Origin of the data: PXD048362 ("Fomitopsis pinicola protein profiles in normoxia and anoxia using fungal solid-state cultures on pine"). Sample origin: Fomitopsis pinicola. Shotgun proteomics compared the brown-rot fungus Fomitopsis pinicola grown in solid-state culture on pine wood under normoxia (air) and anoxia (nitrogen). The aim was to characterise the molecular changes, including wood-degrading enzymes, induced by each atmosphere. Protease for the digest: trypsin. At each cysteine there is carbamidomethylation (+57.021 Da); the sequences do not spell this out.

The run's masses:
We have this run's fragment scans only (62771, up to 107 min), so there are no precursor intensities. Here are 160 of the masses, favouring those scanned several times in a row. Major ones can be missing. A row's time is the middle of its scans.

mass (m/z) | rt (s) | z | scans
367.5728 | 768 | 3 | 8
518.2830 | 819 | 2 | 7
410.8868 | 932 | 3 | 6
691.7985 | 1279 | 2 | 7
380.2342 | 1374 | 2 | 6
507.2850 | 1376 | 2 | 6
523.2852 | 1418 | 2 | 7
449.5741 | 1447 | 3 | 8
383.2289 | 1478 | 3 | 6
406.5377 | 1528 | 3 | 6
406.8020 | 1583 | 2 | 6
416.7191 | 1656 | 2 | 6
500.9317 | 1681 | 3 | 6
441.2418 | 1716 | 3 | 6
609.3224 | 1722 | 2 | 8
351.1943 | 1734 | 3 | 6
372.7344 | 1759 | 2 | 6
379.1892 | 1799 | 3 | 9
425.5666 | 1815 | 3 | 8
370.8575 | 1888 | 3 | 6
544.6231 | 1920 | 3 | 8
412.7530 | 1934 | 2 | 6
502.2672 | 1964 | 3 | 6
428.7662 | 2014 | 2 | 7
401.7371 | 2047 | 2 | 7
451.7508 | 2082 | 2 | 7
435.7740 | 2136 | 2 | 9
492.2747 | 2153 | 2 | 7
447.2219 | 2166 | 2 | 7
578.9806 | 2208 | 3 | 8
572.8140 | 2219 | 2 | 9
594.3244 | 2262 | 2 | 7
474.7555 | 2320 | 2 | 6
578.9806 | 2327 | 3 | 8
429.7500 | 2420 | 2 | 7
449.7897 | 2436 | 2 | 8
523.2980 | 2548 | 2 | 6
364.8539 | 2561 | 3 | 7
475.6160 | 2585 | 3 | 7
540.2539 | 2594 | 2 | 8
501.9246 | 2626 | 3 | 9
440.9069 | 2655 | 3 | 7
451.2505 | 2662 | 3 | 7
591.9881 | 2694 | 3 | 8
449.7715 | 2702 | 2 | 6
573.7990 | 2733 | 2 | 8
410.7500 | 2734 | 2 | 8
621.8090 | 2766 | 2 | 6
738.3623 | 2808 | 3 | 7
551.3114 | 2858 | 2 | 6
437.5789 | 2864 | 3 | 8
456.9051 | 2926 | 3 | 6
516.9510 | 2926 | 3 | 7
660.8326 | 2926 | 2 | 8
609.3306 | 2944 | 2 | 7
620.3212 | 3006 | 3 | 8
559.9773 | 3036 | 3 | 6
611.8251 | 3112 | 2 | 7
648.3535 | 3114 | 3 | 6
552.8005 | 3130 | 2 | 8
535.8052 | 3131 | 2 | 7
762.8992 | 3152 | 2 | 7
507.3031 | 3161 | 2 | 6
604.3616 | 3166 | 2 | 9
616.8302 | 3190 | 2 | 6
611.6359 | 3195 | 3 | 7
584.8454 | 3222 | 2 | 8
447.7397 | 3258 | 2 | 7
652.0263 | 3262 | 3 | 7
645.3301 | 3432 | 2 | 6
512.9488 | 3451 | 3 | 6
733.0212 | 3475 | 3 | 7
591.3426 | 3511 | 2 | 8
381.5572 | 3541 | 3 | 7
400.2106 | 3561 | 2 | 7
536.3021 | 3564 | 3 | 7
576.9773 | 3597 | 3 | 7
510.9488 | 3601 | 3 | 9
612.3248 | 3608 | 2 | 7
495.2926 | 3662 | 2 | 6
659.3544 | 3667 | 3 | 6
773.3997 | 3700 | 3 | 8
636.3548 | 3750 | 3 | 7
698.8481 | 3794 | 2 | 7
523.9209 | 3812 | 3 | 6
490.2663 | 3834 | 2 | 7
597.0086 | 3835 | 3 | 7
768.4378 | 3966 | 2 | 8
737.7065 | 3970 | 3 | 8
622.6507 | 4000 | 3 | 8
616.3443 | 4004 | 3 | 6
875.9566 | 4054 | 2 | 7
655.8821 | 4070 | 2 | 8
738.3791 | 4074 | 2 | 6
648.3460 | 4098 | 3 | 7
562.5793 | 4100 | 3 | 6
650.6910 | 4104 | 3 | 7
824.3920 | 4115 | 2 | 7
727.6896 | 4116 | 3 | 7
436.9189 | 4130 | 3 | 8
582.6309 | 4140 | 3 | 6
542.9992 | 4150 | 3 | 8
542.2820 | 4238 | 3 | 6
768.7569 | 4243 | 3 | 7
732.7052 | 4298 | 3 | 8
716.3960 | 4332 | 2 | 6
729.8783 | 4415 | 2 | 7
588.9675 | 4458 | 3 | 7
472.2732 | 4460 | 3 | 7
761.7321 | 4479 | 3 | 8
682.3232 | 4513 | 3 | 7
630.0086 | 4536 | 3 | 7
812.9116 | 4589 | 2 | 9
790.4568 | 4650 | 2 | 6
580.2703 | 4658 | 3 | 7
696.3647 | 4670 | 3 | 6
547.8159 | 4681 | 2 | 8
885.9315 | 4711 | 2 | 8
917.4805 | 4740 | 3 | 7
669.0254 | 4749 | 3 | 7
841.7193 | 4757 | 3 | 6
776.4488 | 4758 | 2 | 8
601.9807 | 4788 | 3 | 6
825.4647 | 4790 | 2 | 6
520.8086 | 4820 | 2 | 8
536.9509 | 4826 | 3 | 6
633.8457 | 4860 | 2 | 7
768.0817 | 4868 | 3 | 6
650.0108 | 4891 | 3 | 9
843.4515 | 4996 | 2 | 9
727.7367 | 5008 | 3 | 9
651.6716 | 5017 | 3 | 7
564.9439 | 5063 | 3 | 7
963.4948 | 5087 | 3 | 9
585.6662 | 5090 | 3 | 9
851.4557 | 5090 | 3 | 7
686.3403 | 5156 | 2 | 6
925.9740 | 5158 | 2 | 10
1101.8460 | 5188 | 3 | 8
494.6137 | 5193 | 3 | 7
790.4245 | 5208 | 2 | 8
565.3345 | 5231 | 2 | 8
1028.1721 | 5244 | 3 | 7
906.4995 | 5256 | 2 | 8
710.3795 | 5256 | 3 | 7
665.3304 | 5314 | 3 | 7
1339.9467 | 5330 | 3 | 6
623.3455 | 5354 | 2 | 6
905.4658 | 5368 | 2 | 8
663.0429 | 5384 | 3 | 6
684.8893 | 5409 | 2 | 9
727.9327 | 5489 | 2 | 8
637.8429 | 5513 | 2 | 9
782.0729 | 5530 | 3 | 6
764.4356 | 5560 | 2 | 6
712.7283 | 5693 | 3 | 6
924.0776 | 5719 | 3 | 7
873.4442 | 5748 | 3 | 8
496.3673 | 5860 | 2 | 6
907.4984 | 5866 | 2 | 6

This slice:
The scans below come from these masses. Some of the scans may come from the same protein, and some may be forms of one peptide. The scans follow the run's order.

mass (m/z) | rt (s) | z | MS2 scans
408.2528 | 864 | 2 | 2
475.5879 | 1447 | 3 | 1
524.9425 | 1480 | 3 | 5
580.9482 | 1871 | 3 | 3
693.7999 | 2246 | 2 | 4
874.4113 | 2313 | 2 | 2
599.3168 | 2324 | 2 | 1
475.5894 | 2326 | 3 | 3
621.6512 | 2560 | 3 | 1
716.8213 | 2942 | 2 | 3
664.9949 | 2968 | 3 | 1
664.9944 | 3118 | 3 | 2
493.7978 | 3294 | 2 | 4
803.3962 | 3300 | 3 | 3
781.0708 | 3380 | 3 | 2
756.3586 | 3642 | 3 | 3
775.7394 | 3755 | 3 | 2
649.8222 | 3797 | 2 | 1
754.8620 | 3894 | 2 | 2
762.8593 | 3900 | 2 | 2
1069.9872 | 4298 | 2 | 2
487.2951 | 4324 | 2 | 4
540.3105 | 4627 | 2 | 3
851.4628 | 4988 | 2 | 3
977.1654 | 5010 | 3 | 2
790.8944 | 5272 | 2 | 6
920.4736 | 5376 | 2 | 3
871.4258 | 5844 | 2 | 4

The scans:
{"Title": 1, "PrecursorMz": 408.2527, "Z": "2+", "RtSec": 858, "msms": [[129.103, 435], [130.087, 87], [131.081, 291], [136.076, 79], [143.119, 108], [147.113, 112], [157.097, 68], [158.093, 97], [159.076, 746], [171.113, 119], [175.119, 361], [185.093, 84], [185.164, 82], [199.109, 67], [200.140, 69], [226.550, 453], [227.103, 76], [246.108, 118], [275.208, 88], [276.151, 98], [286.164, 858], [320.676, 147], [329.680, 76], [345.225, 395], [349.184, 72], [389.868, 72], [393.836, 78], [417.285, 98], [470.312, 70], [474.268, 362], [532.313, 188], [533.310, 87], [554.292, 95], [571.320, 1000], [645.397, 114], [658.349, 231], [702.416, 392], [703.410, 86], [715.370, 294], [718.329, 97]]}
Assignment: LGIDAAKK [99%]
Fragment matches: 129.10 -> y1-H2O | 702.42 -> y7 | 532.31 -> y5 | 171.11 -> b2 | 645.40 -> y6 | 147.11 -> y1 | 143.12 -> a2 | 417.29 -> y4 | 275.21 -> y2 | 130.09 -> y1-NH3

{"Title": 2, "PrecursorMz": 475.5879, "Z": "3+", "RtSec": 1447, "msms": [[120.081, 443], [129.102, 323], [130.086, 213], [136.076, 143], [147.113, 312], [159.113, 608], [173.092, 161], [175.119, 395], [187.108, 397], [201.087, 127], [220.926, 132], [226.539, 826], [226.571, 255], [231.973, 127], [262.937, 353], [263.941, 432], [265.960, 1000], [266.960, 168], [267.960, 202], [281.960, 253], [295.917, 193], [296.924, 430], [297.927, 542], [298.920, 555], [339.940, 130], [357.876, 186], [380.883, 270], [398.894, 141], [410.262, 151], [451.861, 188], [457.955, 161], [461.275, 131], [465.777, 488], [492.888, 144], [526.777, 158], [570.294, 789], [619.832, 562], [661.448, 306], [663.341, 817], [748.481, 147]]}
Assignment: VSVSGTTYEVARR [90%]
Fragment matches: 663.34 -> y12(2+) | 570.29 -> y10(2+) | 159.11 -> a2 | 619.83 -> y11(2+) | 187.11 -> b2 | 175.12 -> y1 | 526.78 -> y9(2+) | 136.08 -> imm Y

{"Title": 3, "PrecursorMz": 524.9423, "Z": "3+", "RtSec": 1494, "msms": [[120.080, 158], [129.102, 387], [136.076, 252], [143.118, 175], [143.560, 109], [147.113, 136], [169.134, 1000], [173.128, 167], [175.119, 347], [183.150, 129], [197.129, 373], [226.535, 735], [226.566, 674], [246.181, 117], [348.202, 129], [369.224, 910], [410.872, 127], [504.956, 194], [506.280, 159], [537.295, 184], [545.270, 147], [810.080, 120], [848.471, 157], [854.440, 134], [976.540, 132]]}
Assignment: PVTDSPQQTLHPPR [99%]
Fragment matches: 169.13 -> a2 | 369.22 -> y3 | 197.13 -> b2 | 175.12 -> y1 | 537.30 -> y9(2+) | 506.28 -> y4 | 848.47 -> y7 | 976.54 -> y8 | 348.20 -> internal LHP

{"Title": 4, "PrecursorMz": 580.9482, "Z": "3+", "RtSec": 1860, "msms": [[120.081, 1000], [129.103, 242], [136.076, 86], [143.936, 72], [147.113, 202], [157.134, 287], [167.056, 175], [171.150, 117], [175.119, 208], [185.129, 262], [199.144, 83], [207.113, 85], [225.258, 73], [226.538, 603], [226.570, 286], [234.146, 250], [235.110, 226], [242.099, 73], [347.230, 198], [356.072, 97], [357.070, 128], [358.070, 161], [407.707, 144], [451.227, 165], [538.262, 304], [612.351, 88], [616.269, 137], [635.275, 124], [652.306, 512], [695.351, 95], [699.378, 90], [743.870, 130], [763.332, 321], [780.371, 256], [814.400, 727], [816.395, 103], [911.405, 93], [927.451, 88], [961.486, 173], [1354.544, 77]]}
Assignment: VVREQSDFQNSFER [99%]
Fragment matches: 120.08 -> imm F | 814.40 -> b7 | 652.31 -> y5 | 763.33 -> y6-NH3 | 538.26 -> y4 | 780.37 -> y6 | 235.11 -> internal SF | 175.12 -> y1 | 451.23 -> y3 | 407.71 -> b7(2+) | 635.28 -> y5-NH3 | 171.15 -> a2 | 699.38 -> b6 | 612.35 -> b5 | 207.11 -> internal SF-CO | 199.14 -> b2

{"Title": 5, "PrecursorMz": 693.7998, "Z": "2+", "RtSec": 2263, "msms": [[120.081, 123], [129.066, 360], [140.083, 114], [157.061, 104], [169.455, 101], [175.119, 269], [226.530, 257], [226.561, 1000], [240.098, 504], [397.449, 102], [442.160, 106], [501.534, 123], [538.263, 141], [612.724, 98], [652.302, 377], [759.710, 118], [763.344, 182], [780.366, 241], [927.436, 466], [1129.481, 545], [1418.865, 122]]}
Against scan 4, the neutral mass is about 354.24 Da lighter. Recurring here: that scan's y1, y4, y5 and y6.
Assignment: EQSDFQNSFER [99%]
Fragment matches: 1129.48 -> y9 | 240.10 -> b2-H2O | 927.44 -> y7 | 652.30 -> y5 | 175.12 -> y1 | 780.37 -> y6 | 763.34 -> y6-NH3 | 538.26 -> y4 | 120.08 -> imm F | 442.16 -> b4-H2O

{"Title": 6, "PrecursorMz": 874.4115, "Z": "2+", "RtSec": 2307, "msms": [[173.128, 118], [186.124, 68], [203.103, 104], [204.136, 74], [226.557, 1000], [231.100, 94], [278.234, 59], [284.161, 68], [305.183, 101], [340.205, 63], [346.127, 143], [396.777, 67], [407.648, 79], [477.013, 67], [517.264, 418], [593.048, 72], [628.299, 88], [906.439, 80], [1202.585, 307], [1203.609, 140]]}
Assignment: VTTEDPAQNFQPDTGK [90%]
Fragment matches: 517.26 -> y5 | 1202.59 -> y11 | 346.13 -> internal TED | 173.13 -> a2 | 305.18 -> y3 | 628.30 -> y6-NH3 | 906.44 -> y8 | 204.14 -> y2 | 284.16 -> b3-H2O | 186.12 -> y2-H2O

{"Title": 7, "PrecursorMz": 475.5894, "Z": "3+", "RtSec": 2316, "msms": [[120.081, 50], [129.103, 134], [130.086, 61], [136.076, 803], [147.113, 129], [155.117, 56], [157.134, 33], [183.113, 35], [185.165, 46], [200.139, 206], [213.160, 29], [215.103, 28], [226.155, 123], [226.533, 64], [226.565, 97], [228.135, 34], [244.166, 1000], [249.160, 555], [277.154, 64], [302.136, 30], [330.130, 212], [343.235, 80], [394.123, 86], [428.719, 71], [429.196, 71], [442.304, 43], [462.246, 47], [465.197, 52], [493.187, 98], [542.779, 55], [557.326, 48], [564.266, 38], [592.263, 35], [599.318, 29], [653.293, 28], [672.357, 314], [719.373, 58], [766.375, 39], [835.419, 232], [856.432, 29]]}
Assignment: NIIVEHGPEAFAK [90%]
Fragment matches: 200.14 -> a2 | 129.10 -> y1-H2O | 147.11 -> y1 | 428.72 -> y8(2+) | 130.09 -> y1-NH3 | 719.37 -> y7 | 542.78 -> y10(2+) | 120.08 -> imm F | 183.11 -> y3(2+) | 228.14 -> b2 | 599.32 -> y11(2+) | 856.43 -> y8
Probable second peptide in the scan: LYDDVVPK, charge 2, m/z 474.76; its peaks: 244.17 -> y2 | 277.15 -> b2 | 343.24 -> y3 | 442.30 -> y4 | 557.33 -> y5 | 672.36 -> y6 | 835.42 -> y7

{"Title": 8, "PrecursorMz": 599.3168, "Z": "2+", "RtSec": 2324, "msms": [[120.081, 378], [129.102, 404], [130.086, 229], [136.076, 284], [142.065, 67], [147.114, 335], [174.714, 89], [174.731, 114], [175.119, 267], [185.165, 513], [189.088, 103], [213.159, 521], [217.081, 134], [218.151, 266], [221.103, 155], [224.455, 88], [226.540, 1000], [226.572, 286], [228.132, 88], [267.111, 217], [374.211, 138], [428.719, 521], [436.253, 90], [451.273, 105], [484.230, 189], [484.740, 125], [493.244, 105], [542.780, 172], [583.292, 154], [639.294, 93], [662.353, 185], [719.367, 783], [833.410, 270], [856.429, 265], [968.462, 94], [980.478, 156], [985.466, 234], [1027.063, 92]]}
Compared with scan 7, the neutral mass is about 227.13 Da lighter. Recurring here: that scan's y1, y7, y8, y8(2+) and y10(2+).
Assignment: IVEHGPEAFAK [99%]
Fragment matches: 719.37 -> y7 | 428.72 -> y8(2+) | 213.16 -> b2 | 185.17 -> a2 | 129.10 -> y1-H2O | 120.08 -> imm F | 147.11 -> y1 | 833.41 -> b8 | 218.15 -> y2 | 856.43 -> y8 | 985.47 -> y9 | 130.09 -> y1-NH3 | 484.23 -> y9-H2O(2+) | 662.35 -> y6 | 542.78 -> y10(2+) | 980.48 -> b9 | 493.24 -> y9(2+) | 968.46 -> y9-NH3 | 436.25 -> y4

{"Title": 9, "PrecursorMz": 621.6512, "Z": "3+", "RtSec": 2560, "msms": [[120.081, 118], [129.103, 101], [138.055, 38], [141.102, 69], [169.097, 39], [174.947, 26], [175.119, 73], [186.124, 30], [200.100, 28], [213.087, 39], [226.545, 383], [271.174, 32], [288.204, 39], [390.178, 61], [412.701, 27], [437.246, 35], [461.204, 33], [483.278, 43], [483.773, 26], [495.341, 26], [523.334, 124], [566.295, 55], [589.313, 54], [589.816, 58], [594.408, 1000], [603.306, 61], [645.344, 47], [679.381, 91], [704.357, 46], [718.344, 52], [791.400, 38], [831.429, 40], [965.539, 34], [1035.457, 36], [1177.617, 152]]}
Assignment: PAQNFQPDTGKIEVYR [90%]
Fragment matches: 1177.62 -> y10 | 120.08 -> imm F | 679.38 -> y5 | 175.12 -> y1 | 141.10 -> a2 | 390.18 -> internal QNF | 589.82 -> y10(2+) 13C | 566.30 -> y4 | 589.31 -> y10(2+) | 483.28 -> y8(2+) | 169.10 -> b2 | 437.25 -> y3 | 965.54 -> y8

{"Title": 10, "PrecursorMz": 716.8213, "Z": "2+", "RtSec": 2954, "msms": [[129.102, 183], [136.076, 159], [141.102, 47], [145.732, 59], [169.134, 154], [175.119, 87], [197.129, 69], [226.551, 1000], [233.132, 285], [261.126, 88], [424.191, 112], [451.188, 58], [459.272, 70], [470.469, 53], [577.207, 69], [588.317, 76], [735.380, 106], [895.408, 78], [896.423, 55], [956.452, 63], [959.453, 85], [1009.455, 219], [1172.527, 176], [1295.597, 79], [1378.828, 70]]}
Assignment: M[Oxidation]LYNCFEANVR [99%]
Fragment matches: 233.13 -> a2 | 1009.46 -> y8 | 1172.53 -> y9 | 136.08 -> imm Y | 424.19 -> b3 | 735.38 -> y6 | 261.13 -> b2 | 175.12 -> y1 | 895.41 -> y7 | 588.32 -> y5 | 459.27 -> y4 | 197.13 -> b2-CH4SO

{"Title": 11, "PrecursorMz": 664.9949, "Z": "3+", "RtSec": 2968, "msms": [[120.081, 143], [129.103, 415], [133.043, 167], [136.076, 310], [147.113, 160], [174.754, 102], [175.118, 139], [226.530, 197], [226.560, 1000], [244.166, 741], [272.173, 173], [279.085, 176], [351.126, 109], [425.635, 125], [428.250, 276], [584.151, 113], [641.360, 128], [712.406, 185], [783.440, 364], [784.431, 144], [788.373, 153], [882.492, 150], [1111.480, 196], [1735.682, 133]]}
Assignment: KAGGVVEAAVCYSGDVADPK [90%]
Fragment matches: 244.17 -> y2 | 129.10 -> y1-H2O | 783.44 -> b9 | 136.08 -> imm Y | 1111.48 -> y10 | 712.41 -> b8 | 133.04 -> imm C(cam) | 147.11 -> y1 | 788.37 -> y8 | 882.49 -> b10 | 120.08 -> b3-H2O(2+) | 641.36 -> b7

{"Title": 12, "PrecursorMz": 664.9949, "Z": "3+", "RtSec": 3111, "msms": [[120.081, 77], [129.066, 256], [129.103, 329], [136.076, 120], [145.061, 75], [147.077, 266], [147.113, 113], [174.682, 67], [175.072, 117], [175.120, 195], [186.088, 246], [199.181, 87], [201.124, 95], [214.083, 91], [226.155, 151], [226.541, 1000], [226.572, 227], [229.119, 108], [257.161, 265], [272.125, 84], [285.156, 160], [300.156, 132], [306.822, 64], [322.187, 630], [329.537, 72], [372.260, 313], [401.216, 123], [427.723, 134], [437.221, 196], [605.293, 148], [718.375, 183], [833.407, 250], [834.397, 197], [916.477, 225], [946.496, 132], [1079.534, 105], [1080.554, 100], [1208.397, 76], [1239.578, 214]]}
Assignment: AGGVVEAAVCYSGDVADPKK [90%]
Fragment matches: 129.10 -> y1-H2O | 372.26 -> y3 | 257.16 -> a4 | 129.07 -> b2 | 186.09 -> b3 | 916.48 -> y9 | 1239.58 -> y11 | 285.16 -> b4 | 300.16 -> internal VEA | 136.08 -> imm Y | 147.11 -> y1 | 1079.53 -> y10 | 272.13 -> internal EAA

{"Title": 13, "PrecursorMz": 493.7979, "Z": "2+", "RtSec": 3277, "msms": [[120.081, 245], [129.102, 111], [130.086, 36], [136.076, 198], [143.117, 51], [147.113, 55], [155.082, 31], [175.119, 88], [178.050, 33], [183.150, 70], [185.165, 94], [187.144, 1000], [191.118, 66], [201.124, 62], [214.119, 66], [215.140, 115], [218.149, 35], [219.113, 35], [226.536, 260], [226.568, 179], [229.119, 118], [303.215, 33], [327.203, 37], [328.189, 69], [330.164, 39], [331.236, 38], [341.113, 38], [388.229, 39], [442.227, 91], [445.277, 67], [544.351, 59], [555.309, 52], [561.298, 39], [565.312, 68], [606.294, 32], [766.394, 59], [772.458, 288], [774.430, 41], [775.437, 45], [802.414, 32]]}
Assignment: TIDIVNIAK [99%]
Fragment matches: 187.14 -> a2 | 772.46 -> y7 | 229.12 -> internal ID | 215.14 -> b2 | 129.10 -> y1-H2O | 442.23 -> internal DIVN | 328.19 -> internal DIV | 445.28 -> y4 | 214.12 -> internal VN | 201.12 -> y2-NH3 | 544.35 -> y5 | 147.11 -> y1 | 330.16 -> b3 | 331.24 -> y3 | 327.20 -> internal IVN | 130.09 -> y1-NH3 | 218.15 -> y2

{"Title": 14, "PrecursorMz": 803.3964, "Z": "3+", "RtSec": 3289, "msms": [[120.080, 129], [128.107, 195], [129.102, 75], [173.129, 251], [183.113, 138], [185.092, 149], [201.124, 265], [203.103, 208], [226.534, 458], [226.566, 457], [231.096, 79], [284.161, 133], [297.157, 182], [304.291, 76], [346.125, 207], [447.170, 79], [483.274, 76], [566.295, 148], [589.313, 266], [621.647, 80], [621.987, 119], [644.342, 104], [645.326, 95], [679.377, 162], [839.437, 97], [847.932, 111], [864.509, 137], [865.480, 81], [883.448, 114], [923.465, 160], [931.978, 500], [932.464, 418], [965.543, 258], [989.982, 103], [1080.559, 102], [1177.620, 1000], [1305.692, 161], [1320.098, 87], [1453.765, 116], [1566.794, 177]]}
Compared with scan 9, this peptide measures about 545.24 Da heavier. Recurring here: scan 9's y4, y5, y8, y8(2+), y10 and y10(2+).
Assignment: VTTEDPAQNFQPDTGKIEVYR [99%]
Fragment matches: 1177.62 -> y10 | 931.98 -> y16(2+) | 589.31 -> y10(2+) | 201.12 -> b2 | 965.54 -> y8 | 173.13 -> a2 | 203.10 -> internal TT | 346.13 -> internal TED | 297.16 -> internal PAQ | 1566.79 -> y13 | 679.38 -> y5 | 1305.69 -> y11 | 923.47 -> y16-NH3(2+) | 185.09 -> internal TT-H2O | 566.30 -> y4 | 183.11 -> b2-H2O | 284.16 -> b3-H2O | 120.08 -> imm F | 883.45 -> y15(2+) | 847.93 -> y14(2+) | 644.34 -> y11-H2O(2+) | 1080.56 -> y9 | 231.10 -> internal TE | 447.17 -> internal TTED | 483.27 -> y8(2+)

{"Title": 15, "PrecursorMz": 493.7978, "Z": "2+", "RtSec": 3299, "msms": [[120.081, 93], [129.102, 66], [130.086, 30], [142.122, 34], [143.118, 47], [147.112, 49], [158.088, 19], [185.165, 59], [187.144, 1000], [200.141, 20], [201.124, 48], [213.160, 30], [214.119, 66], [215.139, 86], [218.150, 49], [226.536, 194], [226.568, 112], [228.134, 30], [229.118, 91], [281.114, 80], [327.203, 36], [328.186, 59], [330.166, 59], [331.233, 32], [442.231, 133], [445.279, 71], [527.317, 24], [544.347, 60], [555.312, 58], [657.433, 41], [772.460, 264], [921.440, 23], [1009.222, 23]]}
The same precursor as scan 13 and at about the same time. Recurring here: that scan's b2, b3, y1, y2, y3, y4, y5 and y7.
Assignment: TIDIVNIAK [99%]
Fragment matches: 187.14 -> a2 | 772.46 -> y7 | 442.23 -> internal DIVN | 229.12 -> internal ID | 215.14 -> b2 | 445.28 -> y4 | 129.10 -> y1-H2O | 214.12 -> internal VN | 544.35 -> y5 | 330.17 -> b3 | 328.19 -> internal DIV | 185.17 -> internal IV-CO | 218.15 -> y2 | 147.11 -> y1 | 201.12 -> y2-NH3 | 657.43 -> y6 | 327.20 -> internal IVN | 331.23 -> y3 | 130.09 -> y1-NH3 | 228.13 -> internal NI | 213.16 -> internal IV | 527.32 -> y5-NH3 | 200.14 -> y2-H2O

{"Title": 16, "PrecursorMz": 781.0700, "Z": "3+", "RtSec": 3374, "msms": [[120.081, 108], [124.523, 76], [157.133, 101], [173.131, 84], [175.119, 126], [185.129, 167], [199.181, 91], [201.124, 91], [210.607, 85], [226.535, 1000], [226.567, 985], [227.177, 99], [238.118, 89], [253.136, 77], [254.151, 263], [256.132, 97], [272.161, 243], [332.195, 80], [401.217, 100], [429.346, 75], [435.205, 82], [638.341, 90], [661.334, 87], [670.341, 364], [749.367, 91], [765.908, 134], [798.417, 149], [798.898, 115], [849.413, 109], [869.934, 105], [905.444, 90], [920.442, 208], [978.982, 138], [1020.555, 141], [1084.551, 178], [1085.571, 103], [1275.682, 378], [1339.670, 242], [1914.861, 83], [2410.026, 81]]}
Assignment: LASIFAGSPSAPGTPVHSIQTM[Oxidation]R [90%]
Fragment matches: 1275.68 -> y12-CH4SO | 670.34 -> y12(2+) | 254.15 -> b3-H2O | 272.16 -> b3 | 1339.67 -> y12 | 1084.55 -> y9 | 185.13 -> b2 | 1020.56 -> y9-CH4SO | 978.98 -> y19(2+) | 175.12 -> y1 | 120.08 -> imm F | 869.93 -> y17(2+) | 157.13 -> a2 | 749.37 -> y14(2+) | 905.44 -> y18(2+) | 638.34 -> y12-CH4SO(2+) | 661.33 -> y12-H2O(2+) | 332.20 -> internal IFA

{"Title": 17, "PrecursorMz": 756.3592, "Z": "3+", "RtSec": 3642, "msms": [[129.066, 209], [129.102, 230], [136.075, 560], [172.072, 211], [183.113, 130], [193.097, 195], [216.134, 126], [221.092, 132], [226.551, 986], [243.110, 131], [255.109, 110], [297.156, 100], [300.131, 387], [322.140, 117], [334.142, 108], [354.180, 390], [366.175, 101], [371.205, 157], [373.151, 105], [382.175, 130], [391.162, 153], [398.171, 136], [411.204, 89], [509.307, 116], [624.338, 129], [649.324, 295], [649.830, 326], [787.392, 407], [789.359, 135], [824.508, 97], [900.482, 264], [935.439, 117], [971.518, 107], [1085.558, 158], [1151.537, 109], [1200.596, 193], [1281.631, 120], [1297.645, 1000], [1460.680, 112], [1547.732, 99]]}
Assignment: GANGVGYTSYPDNAIYDFSKK [99%]
Fragment matches: 1297.65 -> y11 | 136.08 -> imm Y | 787.39 -> y6 | 300.13 -> b4 | 649.83 -> y11(2+) 13C | 649.32 -> y11(2+) | 900.48 -> y7 | 129.10 -> y1-H2O | 172.07 -> internal NG | 129.07 -> b2 | 193.10 -> internal GY-CO | 1200.60 -> y10 | 1085.56 -> y9 | 789.36 -> b9-H2O | 221.09 -> internal GY | 243.11 -> b3 | 382.18 -> b5-NH3 | 624.34 -> y5 | 216.13 -> internal SK | 322.14 -> internal GYT | 509.31 -> y4 | 1460.68 -> y12 | 971.52 -> y8 | 1547.73 -> y13

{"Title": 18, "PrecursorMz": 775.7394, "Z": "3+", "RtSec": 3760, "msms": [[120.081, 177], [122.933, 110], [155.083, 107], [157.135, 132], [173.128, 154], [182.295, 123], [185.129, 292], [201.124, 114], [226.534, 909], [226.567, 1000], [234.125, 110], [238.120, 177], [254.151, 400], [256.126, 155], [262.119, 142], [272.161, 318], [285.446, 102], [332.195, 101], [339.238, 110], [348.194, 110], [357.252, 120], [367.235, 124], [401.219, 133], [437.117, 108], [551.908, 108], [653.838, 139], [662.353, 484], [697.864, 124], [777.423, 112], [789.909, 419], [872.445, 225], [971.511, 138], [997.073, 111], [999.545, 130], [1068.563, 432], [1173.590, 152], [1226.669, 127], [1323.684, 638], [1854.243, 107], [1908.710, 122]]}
Relative to scan 16, the neutral mass is about 15.99 Da lighter. Recurring here: scan 16's b2 and b3. Moved by the same mass, divided by the ion's charge: that scan's y9 to 1068.56, y12 to 1323.68, y12(2+) to 662.35.
Assignment: LASIFAGSPSAPGTPVHSIQTMR [90%]
Fragment matches: 1323.68 -> y12 | 662.35 -> y12(2+) | 1068.56 -> y9 | 789.91 -> y15(2+) | 254.15 -> b3-H2O | 272.16 -> b3 | 185.13 -> b2 | 872.45 -> y7 | 120.08 -> imm F | 173.13 -> internal SI-CO | 653.84 -> y12-NH3(2+) | 971.51 -> y8 | 157.14 -> a2 | 697.86 -> y13(2+) | 367.24 -> b4-H2O | 201.12 -> internal SI | 348.19 -> internal SIF | 155.08 -> internal PG | 332.20 -> internal IFA

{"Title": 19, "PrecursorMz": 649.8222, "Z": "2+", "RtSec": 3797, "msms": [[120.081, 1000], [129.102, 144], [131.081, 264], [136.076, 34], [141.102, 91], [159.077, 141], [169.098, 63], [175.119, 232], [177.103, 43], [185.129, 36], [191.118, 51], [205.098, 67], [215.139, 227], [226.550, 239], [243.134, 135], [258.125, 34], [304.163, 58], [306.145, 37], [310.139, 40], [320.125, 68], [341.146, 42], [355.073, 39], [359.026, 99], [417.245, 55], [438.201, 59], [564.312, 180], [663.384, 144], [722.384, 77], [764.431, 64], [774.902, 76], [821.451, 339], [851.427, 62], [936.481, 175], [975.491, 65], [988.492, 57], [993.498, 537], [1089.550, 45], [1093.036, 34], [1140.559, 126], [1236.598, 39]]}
Assignment: SAFGDGTVFIER [99%]
Fragment matches: 120.08 -> imm F | 993.50 -> y9 | 821.45 -> y7 | 131.08 -> a2 | 175.12 -> y1 | 215.14 -> internal IE-CO | 564.31 -> y4 | 936.48 -> y8 | 663.38 -> y5 | 159.08 -> b2 | 243.13 -> internal IE | 1140.56 -> y10 | 320.13 -> internal FGD | 205.10 -> internal FG | 975.49 -> y9-H2O | 764.43 -> y6 | 304.16 -> y2 | 417.25 -> y3 | 177.10 -> internal FG-CO | 306.15 -> b3

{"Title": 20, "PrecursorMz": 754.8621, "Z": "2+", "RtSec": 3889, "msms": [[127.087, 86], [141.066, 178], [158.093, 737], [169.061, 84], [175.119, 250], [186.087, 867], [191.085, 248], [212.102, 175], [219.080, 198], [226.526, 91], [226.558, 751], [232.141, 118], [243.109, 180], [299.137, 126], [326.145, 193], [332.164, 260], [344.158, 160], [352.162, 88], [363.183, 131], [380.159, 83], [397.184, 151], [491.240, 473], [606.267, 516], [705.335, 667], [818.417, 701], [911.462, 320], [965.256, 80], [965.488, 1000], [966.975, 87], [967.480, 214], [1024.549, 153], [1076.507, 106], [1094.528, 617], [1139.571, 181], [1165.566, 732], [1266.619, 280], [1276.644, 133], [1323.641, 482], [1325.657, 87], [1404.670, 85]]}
Assignment: NAGTAEFLVDQMGR [99%]
Fragment matches: 965.49 -> y8 | 186.09 -> b2 | 158.09 -> a2 | 1165.57 -> y10 | 818.42 -> y7 | 705.34 -> y6 | 1094.53 -> y9 | 606.27 -> y5 | 1323.64 -> y12 | 491.24 -> y4 | 1266.62 -> y11 | 175.12 -> y1 | 326.15 -> b4-H2O | 243.11 -> b3 | 344.16 -> b4 | 397.18 -> b5-H2O | 363.18 -> y3 | 232.14 -> y2 | 169.06 -> b2-NH3
Probable second peptide in the scan: M[Oxidation]AIASLEQQHDLPYVVYDR, charge 3, m/z 755.37; its peaks: 219.08 -> b2 | 332.16 -> b3 | 911.46 -> y7 | 1024.55 -> y8 | 1139.57 -> y9

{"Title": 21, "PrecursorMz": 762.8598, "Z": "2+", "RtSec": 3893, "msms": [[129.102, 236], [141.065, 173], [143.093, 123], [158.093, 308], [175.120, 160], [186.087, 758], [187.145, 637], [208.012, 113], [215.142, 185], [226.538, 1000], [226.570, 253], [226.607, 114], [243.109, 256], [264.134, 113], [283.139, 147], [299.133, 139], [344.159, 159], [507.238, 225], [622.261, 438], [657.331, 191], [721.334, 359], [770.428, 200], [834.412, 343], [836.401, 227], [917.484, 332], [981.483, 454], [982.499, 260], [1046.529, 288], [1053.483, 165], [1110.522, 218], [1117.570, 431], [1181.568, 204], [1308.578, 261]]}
Relative to scan 20, the neutral mass is about 16.00 Da heavier. Shared peaks include scan 20's b2, b3, b4 and y1. Shifted by that mass: scan 20's y4 to 507.24, y5 to 622.26, y6 to 721.33, y7 to 834.41, y8 to 981.48.
Assignment: NAGTAEFLVDQM[Oxidation]GR [99%]
Fragment matches: 186.09 -> b2 | 981.48 -> y8 | 622.26 -> y5 | 1117.57 -> y10-CH4SO | 721.33 -> y6 | 834.41 -> y7 | 917.48 -> y8-CH4SO | 158.09 -> a2 | 1046.53 -> y9-CH4SO | 243.11 -> b3 | 507.24 -> y4 | 1110.52 -> y9 | 1181.57 -> y10 | 657.33 -> y6-CH4SO | 175.12 -> y1 | 344.16 -> b4

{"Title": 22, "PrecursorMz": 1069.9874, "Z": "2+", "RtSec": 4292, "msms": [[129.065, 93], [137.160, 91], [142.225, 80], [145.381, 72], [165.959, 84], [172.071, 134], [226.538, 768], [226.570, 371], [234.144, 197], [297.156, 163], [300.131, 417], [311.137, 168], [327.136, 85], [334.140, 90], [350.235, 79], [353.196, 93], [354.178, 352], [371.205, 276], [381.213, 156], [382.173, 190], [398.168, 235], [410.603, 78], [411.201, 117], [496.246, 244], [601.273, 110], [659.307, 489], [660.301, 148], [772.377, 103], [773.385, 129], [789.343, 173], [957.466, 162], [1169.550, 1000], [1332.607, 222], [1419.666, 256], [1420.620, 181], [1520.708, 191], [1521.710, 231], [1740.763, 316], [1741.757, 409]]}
Relative to scan 17, this peptide measures about 128.10 Da lighter. The peaks in common include scan 17's b2 and b4. Shifted by that mass: scan 17's y4 to 381.21 (y3 here), y5 to 496.25 (y4 here), y6 to 659.31 (y5 here), y7 to 772.38 (y6 here), y9 to 957.47 (y8 here).
Assignment: GANGVGYTSYPDNAIYDFSK [99%]
Fragment matches: 1169.55 -> y10 | 659.31 -> y5 | 300.13 -> b4 | 1741.76 -> b17-NH3 | 1740.76 -> y15 | 1419.67 -> y12 | 496.25 -> y4 | 398.17 -> internal PDNA | 1521.71 -> y13 13C | 1332.61 -> y11 | 234.14 -> y2 | 1520.71 -> y13 | 382.17 -> b5-NH3 | 789.34 -> b9-H2O | 957.47 -> y8 | 381.21 -> y3 | 172.07 -> internal NG | 601.27 -> b7-H2O | 772.38 -> y6 | 129.07 -> b2

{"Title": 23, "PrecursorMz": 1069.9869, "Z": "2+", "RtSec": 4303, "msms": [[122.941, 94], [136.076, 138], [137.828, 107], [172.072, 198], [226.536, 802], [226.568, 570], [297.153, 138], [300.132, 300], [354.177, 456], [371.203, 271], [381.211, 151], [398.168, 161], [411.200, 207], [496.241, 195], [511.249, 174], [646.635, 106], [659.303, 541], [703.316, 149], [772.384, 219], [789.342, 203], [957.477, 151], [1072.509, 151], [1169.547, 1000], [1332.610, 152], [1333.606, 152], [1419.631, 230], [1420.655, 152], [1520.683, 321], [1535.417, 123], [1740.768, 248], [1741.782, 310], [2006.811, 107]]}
Same precursor as scan 22 and at about the same time. Recurring here: scan 22's y4, y5, y6, y8, y10, y11, y13 and y15.
Assignment: GANGVGYTSYPDNAIYDFSK [99%]
Fragment matches: 1169.55 -> y10 | 659.30 -> y5 | 1520.68 -> y13 | 1741.78 -> y15 13C | 300.13 -> b4 | 1740.77 -> y15 | 1419.63 -> y12 | 772.38 -> y6 | 789.34 -> b9-H2O | 172.07 -> internal NG | 496.24 -> y4 | 511.25 -> internal PDNAI | 398.17 -> internal PDNA | 1333.61 -> y11 13C | 1332.61 -> y11 | 1072.51 -> y9 | 957.48 -> y8 | 381.21 -> y3 | 703.32 -> b8-NH3 | 136.08 -> imm Y

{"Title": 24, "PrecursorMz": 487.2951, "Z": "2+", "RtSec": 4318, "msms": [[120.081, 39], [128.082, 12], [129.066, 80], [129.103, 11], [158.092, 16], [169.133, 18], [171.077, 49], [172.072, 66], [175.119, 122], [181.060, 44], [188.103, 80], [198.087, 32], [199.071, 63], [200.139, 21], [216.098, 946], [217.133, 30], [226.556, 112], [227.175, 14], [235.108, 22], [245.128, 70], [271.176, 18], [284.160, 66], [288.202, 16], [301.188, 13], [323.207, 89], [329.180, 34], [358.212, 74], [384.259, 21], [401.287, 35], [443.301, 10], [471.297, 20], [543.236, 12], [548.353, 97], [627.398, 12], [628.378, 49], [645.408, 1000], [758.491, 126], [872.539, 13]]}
Assignment: TNIPFLLR [99%]
Fragment matches: 645.41 -> y5 | 216.10 -> b2 | 758.49 -> y6 | 175.12 -> y1 | 548.35 -> y4 | 323.21 -> y5(2+) | 188.10 -> a2 | 358.21 -> internal IPF | 245.13 -> internal PF | 199.07 -> b2-NH3 | 628.38 -> y5-NH3 | 120.08 -> imm F | 401.29 -> y3 | 329.18 -> b3 | 198.09 -> b2-H2O | 217.13 -> internal PF-CO | 384.26 -> y3-NH3 | 471.30 -> internal IPFL | 271.18 -> y2-NH3 | 158.09 -> y1-NH3 | 288.20 -> y2 | 227.18 -> internal LL | 301.19 -> a3 | 872.54 -> y7

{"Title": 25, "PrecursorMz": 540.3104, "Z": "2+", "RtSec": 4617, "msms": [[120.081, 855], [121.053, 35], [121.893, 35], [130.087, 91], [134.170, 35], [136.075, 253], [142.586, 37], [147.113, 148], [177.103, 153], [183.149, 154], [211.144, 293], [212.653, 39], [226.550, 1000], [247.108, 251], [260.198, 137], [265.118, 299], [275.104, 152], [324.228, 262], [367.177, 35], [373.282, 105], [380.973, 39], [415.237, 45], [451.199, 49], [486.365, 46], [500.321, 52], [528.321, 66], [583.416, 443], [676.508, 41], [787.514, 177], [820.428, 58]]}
Assignment: EYGFPIIIK [99%]
Fragment matches: 120.08 -> imm F | 583.42 -> y5 | 265.12 -> a2 | 211.14 -> internal PI | 324.23 -> internal PII | 136.08 -> imm Y | 787.51 -> y7 | 183.15 -> internal PI-CO | 275.10 -> b2-H2O | 147.11 -> y1 | 260.20 -> y2 | 373.28 -> y3 | 130.09 -> y1-NH3 | 820.43 -> b7 | 486.37 -> y4 | 415.24 -> internal GFPI

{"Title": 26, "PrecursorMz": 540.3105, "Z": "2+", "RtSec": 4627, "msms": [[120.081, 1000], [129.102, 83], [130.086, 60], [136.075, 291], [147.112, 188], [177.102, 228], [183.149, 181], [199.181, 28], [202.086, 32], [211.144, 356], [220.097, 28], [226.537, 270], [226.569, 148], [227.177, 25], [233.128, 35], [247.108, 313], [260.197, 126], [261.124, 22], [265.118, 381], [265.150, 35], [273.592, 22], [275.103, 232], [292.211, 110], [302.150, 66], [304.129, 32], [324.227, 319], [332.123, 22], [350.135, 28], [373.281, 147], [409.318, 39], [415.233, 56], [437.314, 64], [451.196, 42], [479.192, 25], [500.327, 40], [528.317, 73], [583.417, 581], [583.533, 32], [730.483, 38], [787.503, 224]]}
The same precursor as scan 25 and at about the same time. The peaks in common include that scan's y1, y2, y3, y5 and y7.
Assignment: EYGFPIIIK [99%]
Fragment matches: 120.08 -> imm F | 583.42 -> y5 | 265.12 -> a2 | 211.14 -> internal PI | 324.23 -> internal PII | 136.08 -> imm Y | 275.10 -> b2-H2O | 787.50 -> y7 | 147.11 -> y1 | 183.15 -> internal PI-CO | 373.28 -> y3 | 260.20 -> y2 | 292.21 -> y5(2+) | 129.10 -> y1-H2O | 302.15 -> internal GFP | 437.31 -> internal PIII | 130.09 -> y1-NH3 | 415.23 -> internal GFPI | 730.48 -> y6 | 350.14 -> b3 | 479.19 -> b4-H2O | 332.12 -> b3-H2O

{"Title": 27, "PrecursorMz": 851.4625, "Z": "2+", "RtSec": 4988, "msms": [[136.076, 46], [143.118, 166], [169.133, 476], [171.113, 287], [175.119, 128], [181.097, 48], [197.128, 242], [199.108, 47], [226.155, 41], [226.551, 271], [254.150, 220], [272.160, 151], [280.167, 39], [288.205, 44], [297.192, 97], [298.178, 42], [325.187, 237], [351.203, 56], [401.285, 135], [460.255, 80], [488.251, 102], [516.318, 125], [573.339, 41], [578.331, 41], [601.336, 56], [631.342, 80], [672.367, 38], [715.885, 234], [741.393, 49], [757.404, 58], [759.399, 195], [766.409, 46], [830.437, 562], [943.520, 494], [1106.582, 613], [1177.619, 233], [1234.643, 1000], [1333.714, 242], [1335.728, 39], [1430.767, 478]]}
Assignment: GLTPVGAYLAQDDIIR [99%]
Fragment matches: 1234.64 -> y11 | 1106.58 -> y9 | 830.44 -> y7 | 943.52 -> b10 | 1430.77 -> y13 | 169.13 -> internal PV-CO | 171.11 -> b2 | 197.13 -> internal PV | 1333.71 -> y12 | 325.19 -> internal PVGA | 715.89 -> y13(2+) | 1177.62 -> y10 | 254.15 -> b3-H2O | 759.40 -> b8 | 143.12 -> a2 | 272.16 -> b3 | 401.29 -> y3 | 175.12 -> y1 | 516.32 -> y4 | 488.25 -> internal PVGAY | 631.34 -> y5 | 757.40 -> y14-H2O(2+) | 601.34 -> internal PVGAYL | 351.20 -> b4-H2O | 741.39 -> b8-H2O | 181.10 -> internal TP-H2O | 199.11 -> internal TP | 766.41 -> y14(2+) | 136.08 -> imm Y | 288.21 -> y2 | 298.18 -> internal TPV | 578.33 -> b7-H2O | 280.17 -> internal TPV-H2O

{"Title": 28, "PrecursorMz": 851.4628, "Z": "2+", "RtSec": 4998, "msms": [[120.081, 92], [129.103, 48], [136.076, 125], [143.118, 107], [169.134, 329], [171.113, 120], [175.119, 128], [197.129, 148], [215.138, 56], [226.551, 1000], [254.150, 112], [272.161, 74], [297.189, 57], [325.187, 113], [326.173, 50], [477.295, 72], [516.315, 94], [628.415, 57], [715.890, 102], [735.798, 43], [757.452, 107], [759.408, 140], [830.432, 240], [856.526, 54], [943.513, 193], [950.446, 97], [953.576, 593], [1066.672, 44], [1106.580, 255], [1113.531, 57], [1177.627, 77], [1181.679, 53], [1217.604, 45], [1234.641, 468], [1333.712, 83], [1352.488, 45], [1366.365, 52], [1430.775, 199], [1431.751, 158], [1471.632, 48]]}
The same precursor as scan 27 and at about the same time. The peaks in common include that scan's y4, y7, y9, y10, y11, y12, y13 and y13(2+).
Assignment: GLTPVGAYLAQDDIIR [99%]
Fragment matches: 1234.64 -> y11 | 169.13 -> internal PV-CO | 1106.58 -> y9 | 830.43 -> y7 | 1430.78 -> y13 | 943.51 -> b10 | 197.13 -> internal PV | 759.41 -> b8 | 175.12 -> y1 | 136.08 -> imm Y | 171.11 -> b2 | 325.19 -> internal PVGA | 254.15 -> b3-H2O | 143.12 -> a2 | 715.89 -> y13(2+) | 516.32 -> y4 | 1333.71 -> y12 | 1177.63 -> y10 | 272.16 -> b3 | 215.14 -> internal LT | 1217.60 -> y11-NH3
Probable second peptide in the scan: QAAQGHLFNYNEDIPVELLVQR, charge 3, m/z 852.11; its peaks: 628.42 -> y5 | 757.45 -> y6 | 856.53 -> y7 | 953.58 -> y8

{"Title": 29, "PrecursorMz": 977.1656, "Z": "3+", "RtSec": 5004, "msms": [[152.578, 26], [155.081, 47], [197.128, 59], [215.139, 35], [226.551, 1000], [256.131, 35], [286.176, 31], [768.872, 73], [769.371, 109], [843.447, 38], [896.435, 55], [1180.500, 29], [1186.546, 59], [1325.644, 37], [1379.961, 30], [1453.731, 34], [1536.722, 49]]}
Assignment: TIAIQCGVPVVPGTPGPVGSYQDGDAFVK [90%]
Fragment matches: 769.37 -> y15(2+) 13C | 768.87 -> y15(2+) | 197.13 -> y3(2+) | 1186.55 -> y11 | 896.44 -> y18(2+) | 1536.72 -> y15 | 843.45 -> b8 | 215.14 -> b2 | 256.13 -> internal PGT | 286.18 -> b3

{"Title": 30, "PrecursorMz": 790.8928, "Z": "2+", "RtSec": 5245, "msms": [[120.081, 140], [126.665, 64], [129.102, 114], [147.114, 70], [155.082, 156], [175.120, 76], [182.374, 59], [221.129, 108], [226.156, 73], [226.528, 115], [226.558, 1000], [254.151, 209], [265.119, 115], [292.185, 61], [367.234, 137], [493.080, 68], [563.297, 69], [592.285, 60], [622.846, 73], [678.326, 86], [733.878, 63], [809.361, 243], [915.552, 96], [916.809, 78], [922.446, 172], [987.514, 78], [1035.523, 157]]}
Assignment: EYPGVLIMDTTWR [99%]
Fragment matches: 809.36 -> y6 | 254.15 -> internal PGV | 922.45 -> y7 | 1035.52 -> y8 | 367.23 -> internal PGVL | 265.12 -> a2 | 678.33 -> y5 | 175.12 -> y1 | 563.30 -> y4

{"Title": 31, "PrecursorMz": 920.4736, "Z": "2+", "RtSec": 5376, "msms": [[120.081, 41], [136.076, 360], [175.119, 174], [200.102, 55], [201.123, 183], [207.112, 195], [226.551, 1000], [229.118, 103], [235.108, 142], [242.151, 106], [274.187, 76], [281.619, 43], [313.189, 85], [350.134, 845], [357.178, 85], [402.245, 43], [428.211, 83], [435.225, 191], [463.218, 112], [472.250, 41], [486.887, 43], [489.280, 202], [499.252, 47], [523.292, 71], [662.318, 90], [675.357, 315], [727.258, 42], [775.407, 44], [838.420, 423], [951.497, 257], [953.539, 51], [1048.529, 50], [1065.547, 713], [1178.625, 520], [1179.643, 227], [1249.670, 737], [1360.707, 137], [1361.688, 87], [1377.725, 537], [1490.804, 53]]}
Assignment: YADIQALNLYWSQVR [99%]
Fragment matches: 350.13 -> b3 | 1249.67 -> y10 | 1065.55 -> y8 | 1377.73 -> y11 | 1178.63 -> y9 | 838.42 -> y6 | 136.08 -> imm Y | 675.36 -> y5 | 951.50 -> y7 | 489.28 -> y4 | 207.11 -> a2 | 435.23 -> a4 | 201.12 -> internal DI-CO | 175.12 -> y1 | 235.11 -> b2 | 1360.71 -> y11-NH3 | 463.22 -> b4 | 242.15 -> internal IQ | 229.12 -> internal DI | 662.32 -> b6 | 313.19 -> internal IQA | 357.18 -> internal DIQ | 428.21 -> internal ADIQ | 274.19 -> y2 | 200.10 -> internal QA | 1490.80 -> y12 | 1048.53 -> y8-NH3 | 775.41 -> b7 | 402.25 -> y3 | 472.25 -> y4-NH3

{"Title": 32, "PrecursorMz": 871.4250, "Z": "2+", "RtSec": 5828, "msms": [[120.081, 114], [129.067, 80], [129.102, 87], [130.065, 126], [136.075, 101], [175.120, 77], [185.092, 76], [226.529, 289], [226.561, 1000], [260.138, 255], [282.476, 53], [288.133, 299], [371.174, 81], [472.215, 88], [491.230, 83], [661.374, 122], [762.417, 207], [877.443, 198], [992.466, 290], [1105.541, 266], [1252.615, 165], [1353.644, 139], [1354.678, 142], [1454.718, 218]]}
Assignment: TWTTFIDDTPELFR [99%]
Fragment matches: 288.13 -> b2 | 992.47 -> y8 | 1105.54 -> y9 | 260.14 -> a2 | 1454.72 -> y12 | 762.42 -> y6 | 877.44 -> y7 | 1252.62 -> y10 | 1353.64 -> y11 | 661.37 -> y5 | 120.08 -> imm F | 472.22 -> b4-H2O | 371.17 -> b3-H2O | 175.12 -> y1

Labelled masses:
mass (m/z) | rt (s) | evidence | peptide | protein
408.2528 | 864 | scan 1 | LGIDAAKK | Pyruvate carboxylase (S8FHS0)
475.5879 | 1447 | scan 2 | VSVSGTTYEVARR | Pyruvate carboxylase (S8FHS0)
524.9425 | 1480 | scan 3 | PVTDSPQQTLHPPR | Pyruvate carboxylase (S8FHS0)
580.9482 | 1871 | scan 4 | VVREQSDFQNSFER | Pyruvate carboxylase (S8FHS0)
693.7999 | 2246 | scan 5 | EQSDFQNSFER | Pyruvate carboxylase (S8FHS0)
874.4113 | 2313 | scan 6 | VTTEDPAQNFQPDTGK | Pyruvate carboxylase (S8FHS0)
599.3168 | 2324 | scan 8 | IVEHGPEAFAK | Pyruvate carboxylase (S8FHS0)
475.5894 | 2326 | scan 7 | NIIVEHGPEAFAK | Pyruvate carboxylase (S8FHS0)
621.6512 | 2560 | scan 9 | PAQNFQPDTGKIEVYR | Pyruvate carboxylase (S8FHS0)
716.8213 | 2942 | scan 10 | M[Oxidation]LYNCFEANVR | Pyruvate carboxylase (S8FHS0)
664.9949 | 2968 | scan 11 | KAGGVVEAAVCYSGDVADPK | Pyruvate carboxylase (S8FHS0)
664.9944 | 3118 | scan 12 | AGGVVEAAVCYSGDVADPKK | Pyruvate carboxylase (S8FHS0)
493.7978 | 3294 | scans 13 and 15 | TIDIVNIAK | Pyruvate carboxylase (S8FHS0)
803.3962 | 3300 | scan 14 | VTTEDPAQNFQPDTGKIEVYR | Pyruvate carboxylase (S8FHS0)
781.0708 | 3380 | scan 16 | LASIFAGSPSAPGTPVHSIQTM[Oxidation]R | Pyruvate carboxylase (S8FHS0)
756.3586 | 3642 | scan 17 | GANGVGYTSYPDNAIYDFSKK | Pyruvate carboxylase (S8FHS0)
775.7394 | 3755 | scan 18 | LASIFAGSPSAPGTPVHSIQTMR | Pyruvate carboxylase (S8FHS0)
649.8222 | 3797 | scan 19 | SAFGDGTVFIER | Pyruvate carboxylase (S8FHS0)
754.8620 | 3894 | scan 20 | NAGTAEFLVDQMGR | Pyruvate carboxylase (S8FHS0)
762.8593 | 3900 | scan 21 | NAGTAEFLVDQM[Oxidation]GR | Pyruvate carboxylase (S8FHS0)
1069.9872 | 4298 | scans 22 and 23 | GANGVGYTSYPDNAIYDFSK | Pyruvate carboxylase (S8FHS0)
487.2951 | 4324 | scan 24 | TNIPFLLR | Pyruvate carboxylase (S8FHS0)
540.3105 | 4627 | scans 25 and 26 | EYGFPIIIK | Pyruvate carboxylase (S8FHS0)
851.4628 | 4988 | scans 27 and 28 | GLTPVGAYLAQDDIIR | Pyruvate carboxylase (S8FHS0)
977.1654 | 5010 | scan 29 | TIAIQCGVPVVPGTPGPVGSYQDGDAFVK | Pyruvate carboxylase (S8FHS0)
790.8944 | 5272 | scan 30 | EYPGVLIMDTTWR | Pyruvate carboxylase (S8FHS0)
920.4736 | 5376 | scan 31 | YADIQALNLYWSQVR | Pyruvate carboxylase (S8FHS0)
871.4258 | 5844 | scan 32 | TWTTFIDDTPELFR | Pyruvate carboxylase (S8FHS0)

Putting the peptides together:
- Scans 1, 2, 3, 4, 5, 6, 7, 8, 9, 10, 11, 12, 13, 14, 15, 16, 17, 18, 19, 20, 21, 22, 23, 24, 25, 26, 27, 28, 29, 30, 31 and 32: 26 peptides of Pyruvate carboxylase (FOMPIDRAFT_1023509, S8FHS0, Fomitopsis schrenkii). These scans cover residues 2-38, 100-115, 168-205, 217-230, 237-248, 317-330, 389-409, 440-452, 468-475, 487-500, 566-578, 582-594, 607-615, 668-688, 711-738 and 851-876 of its 1200 residues.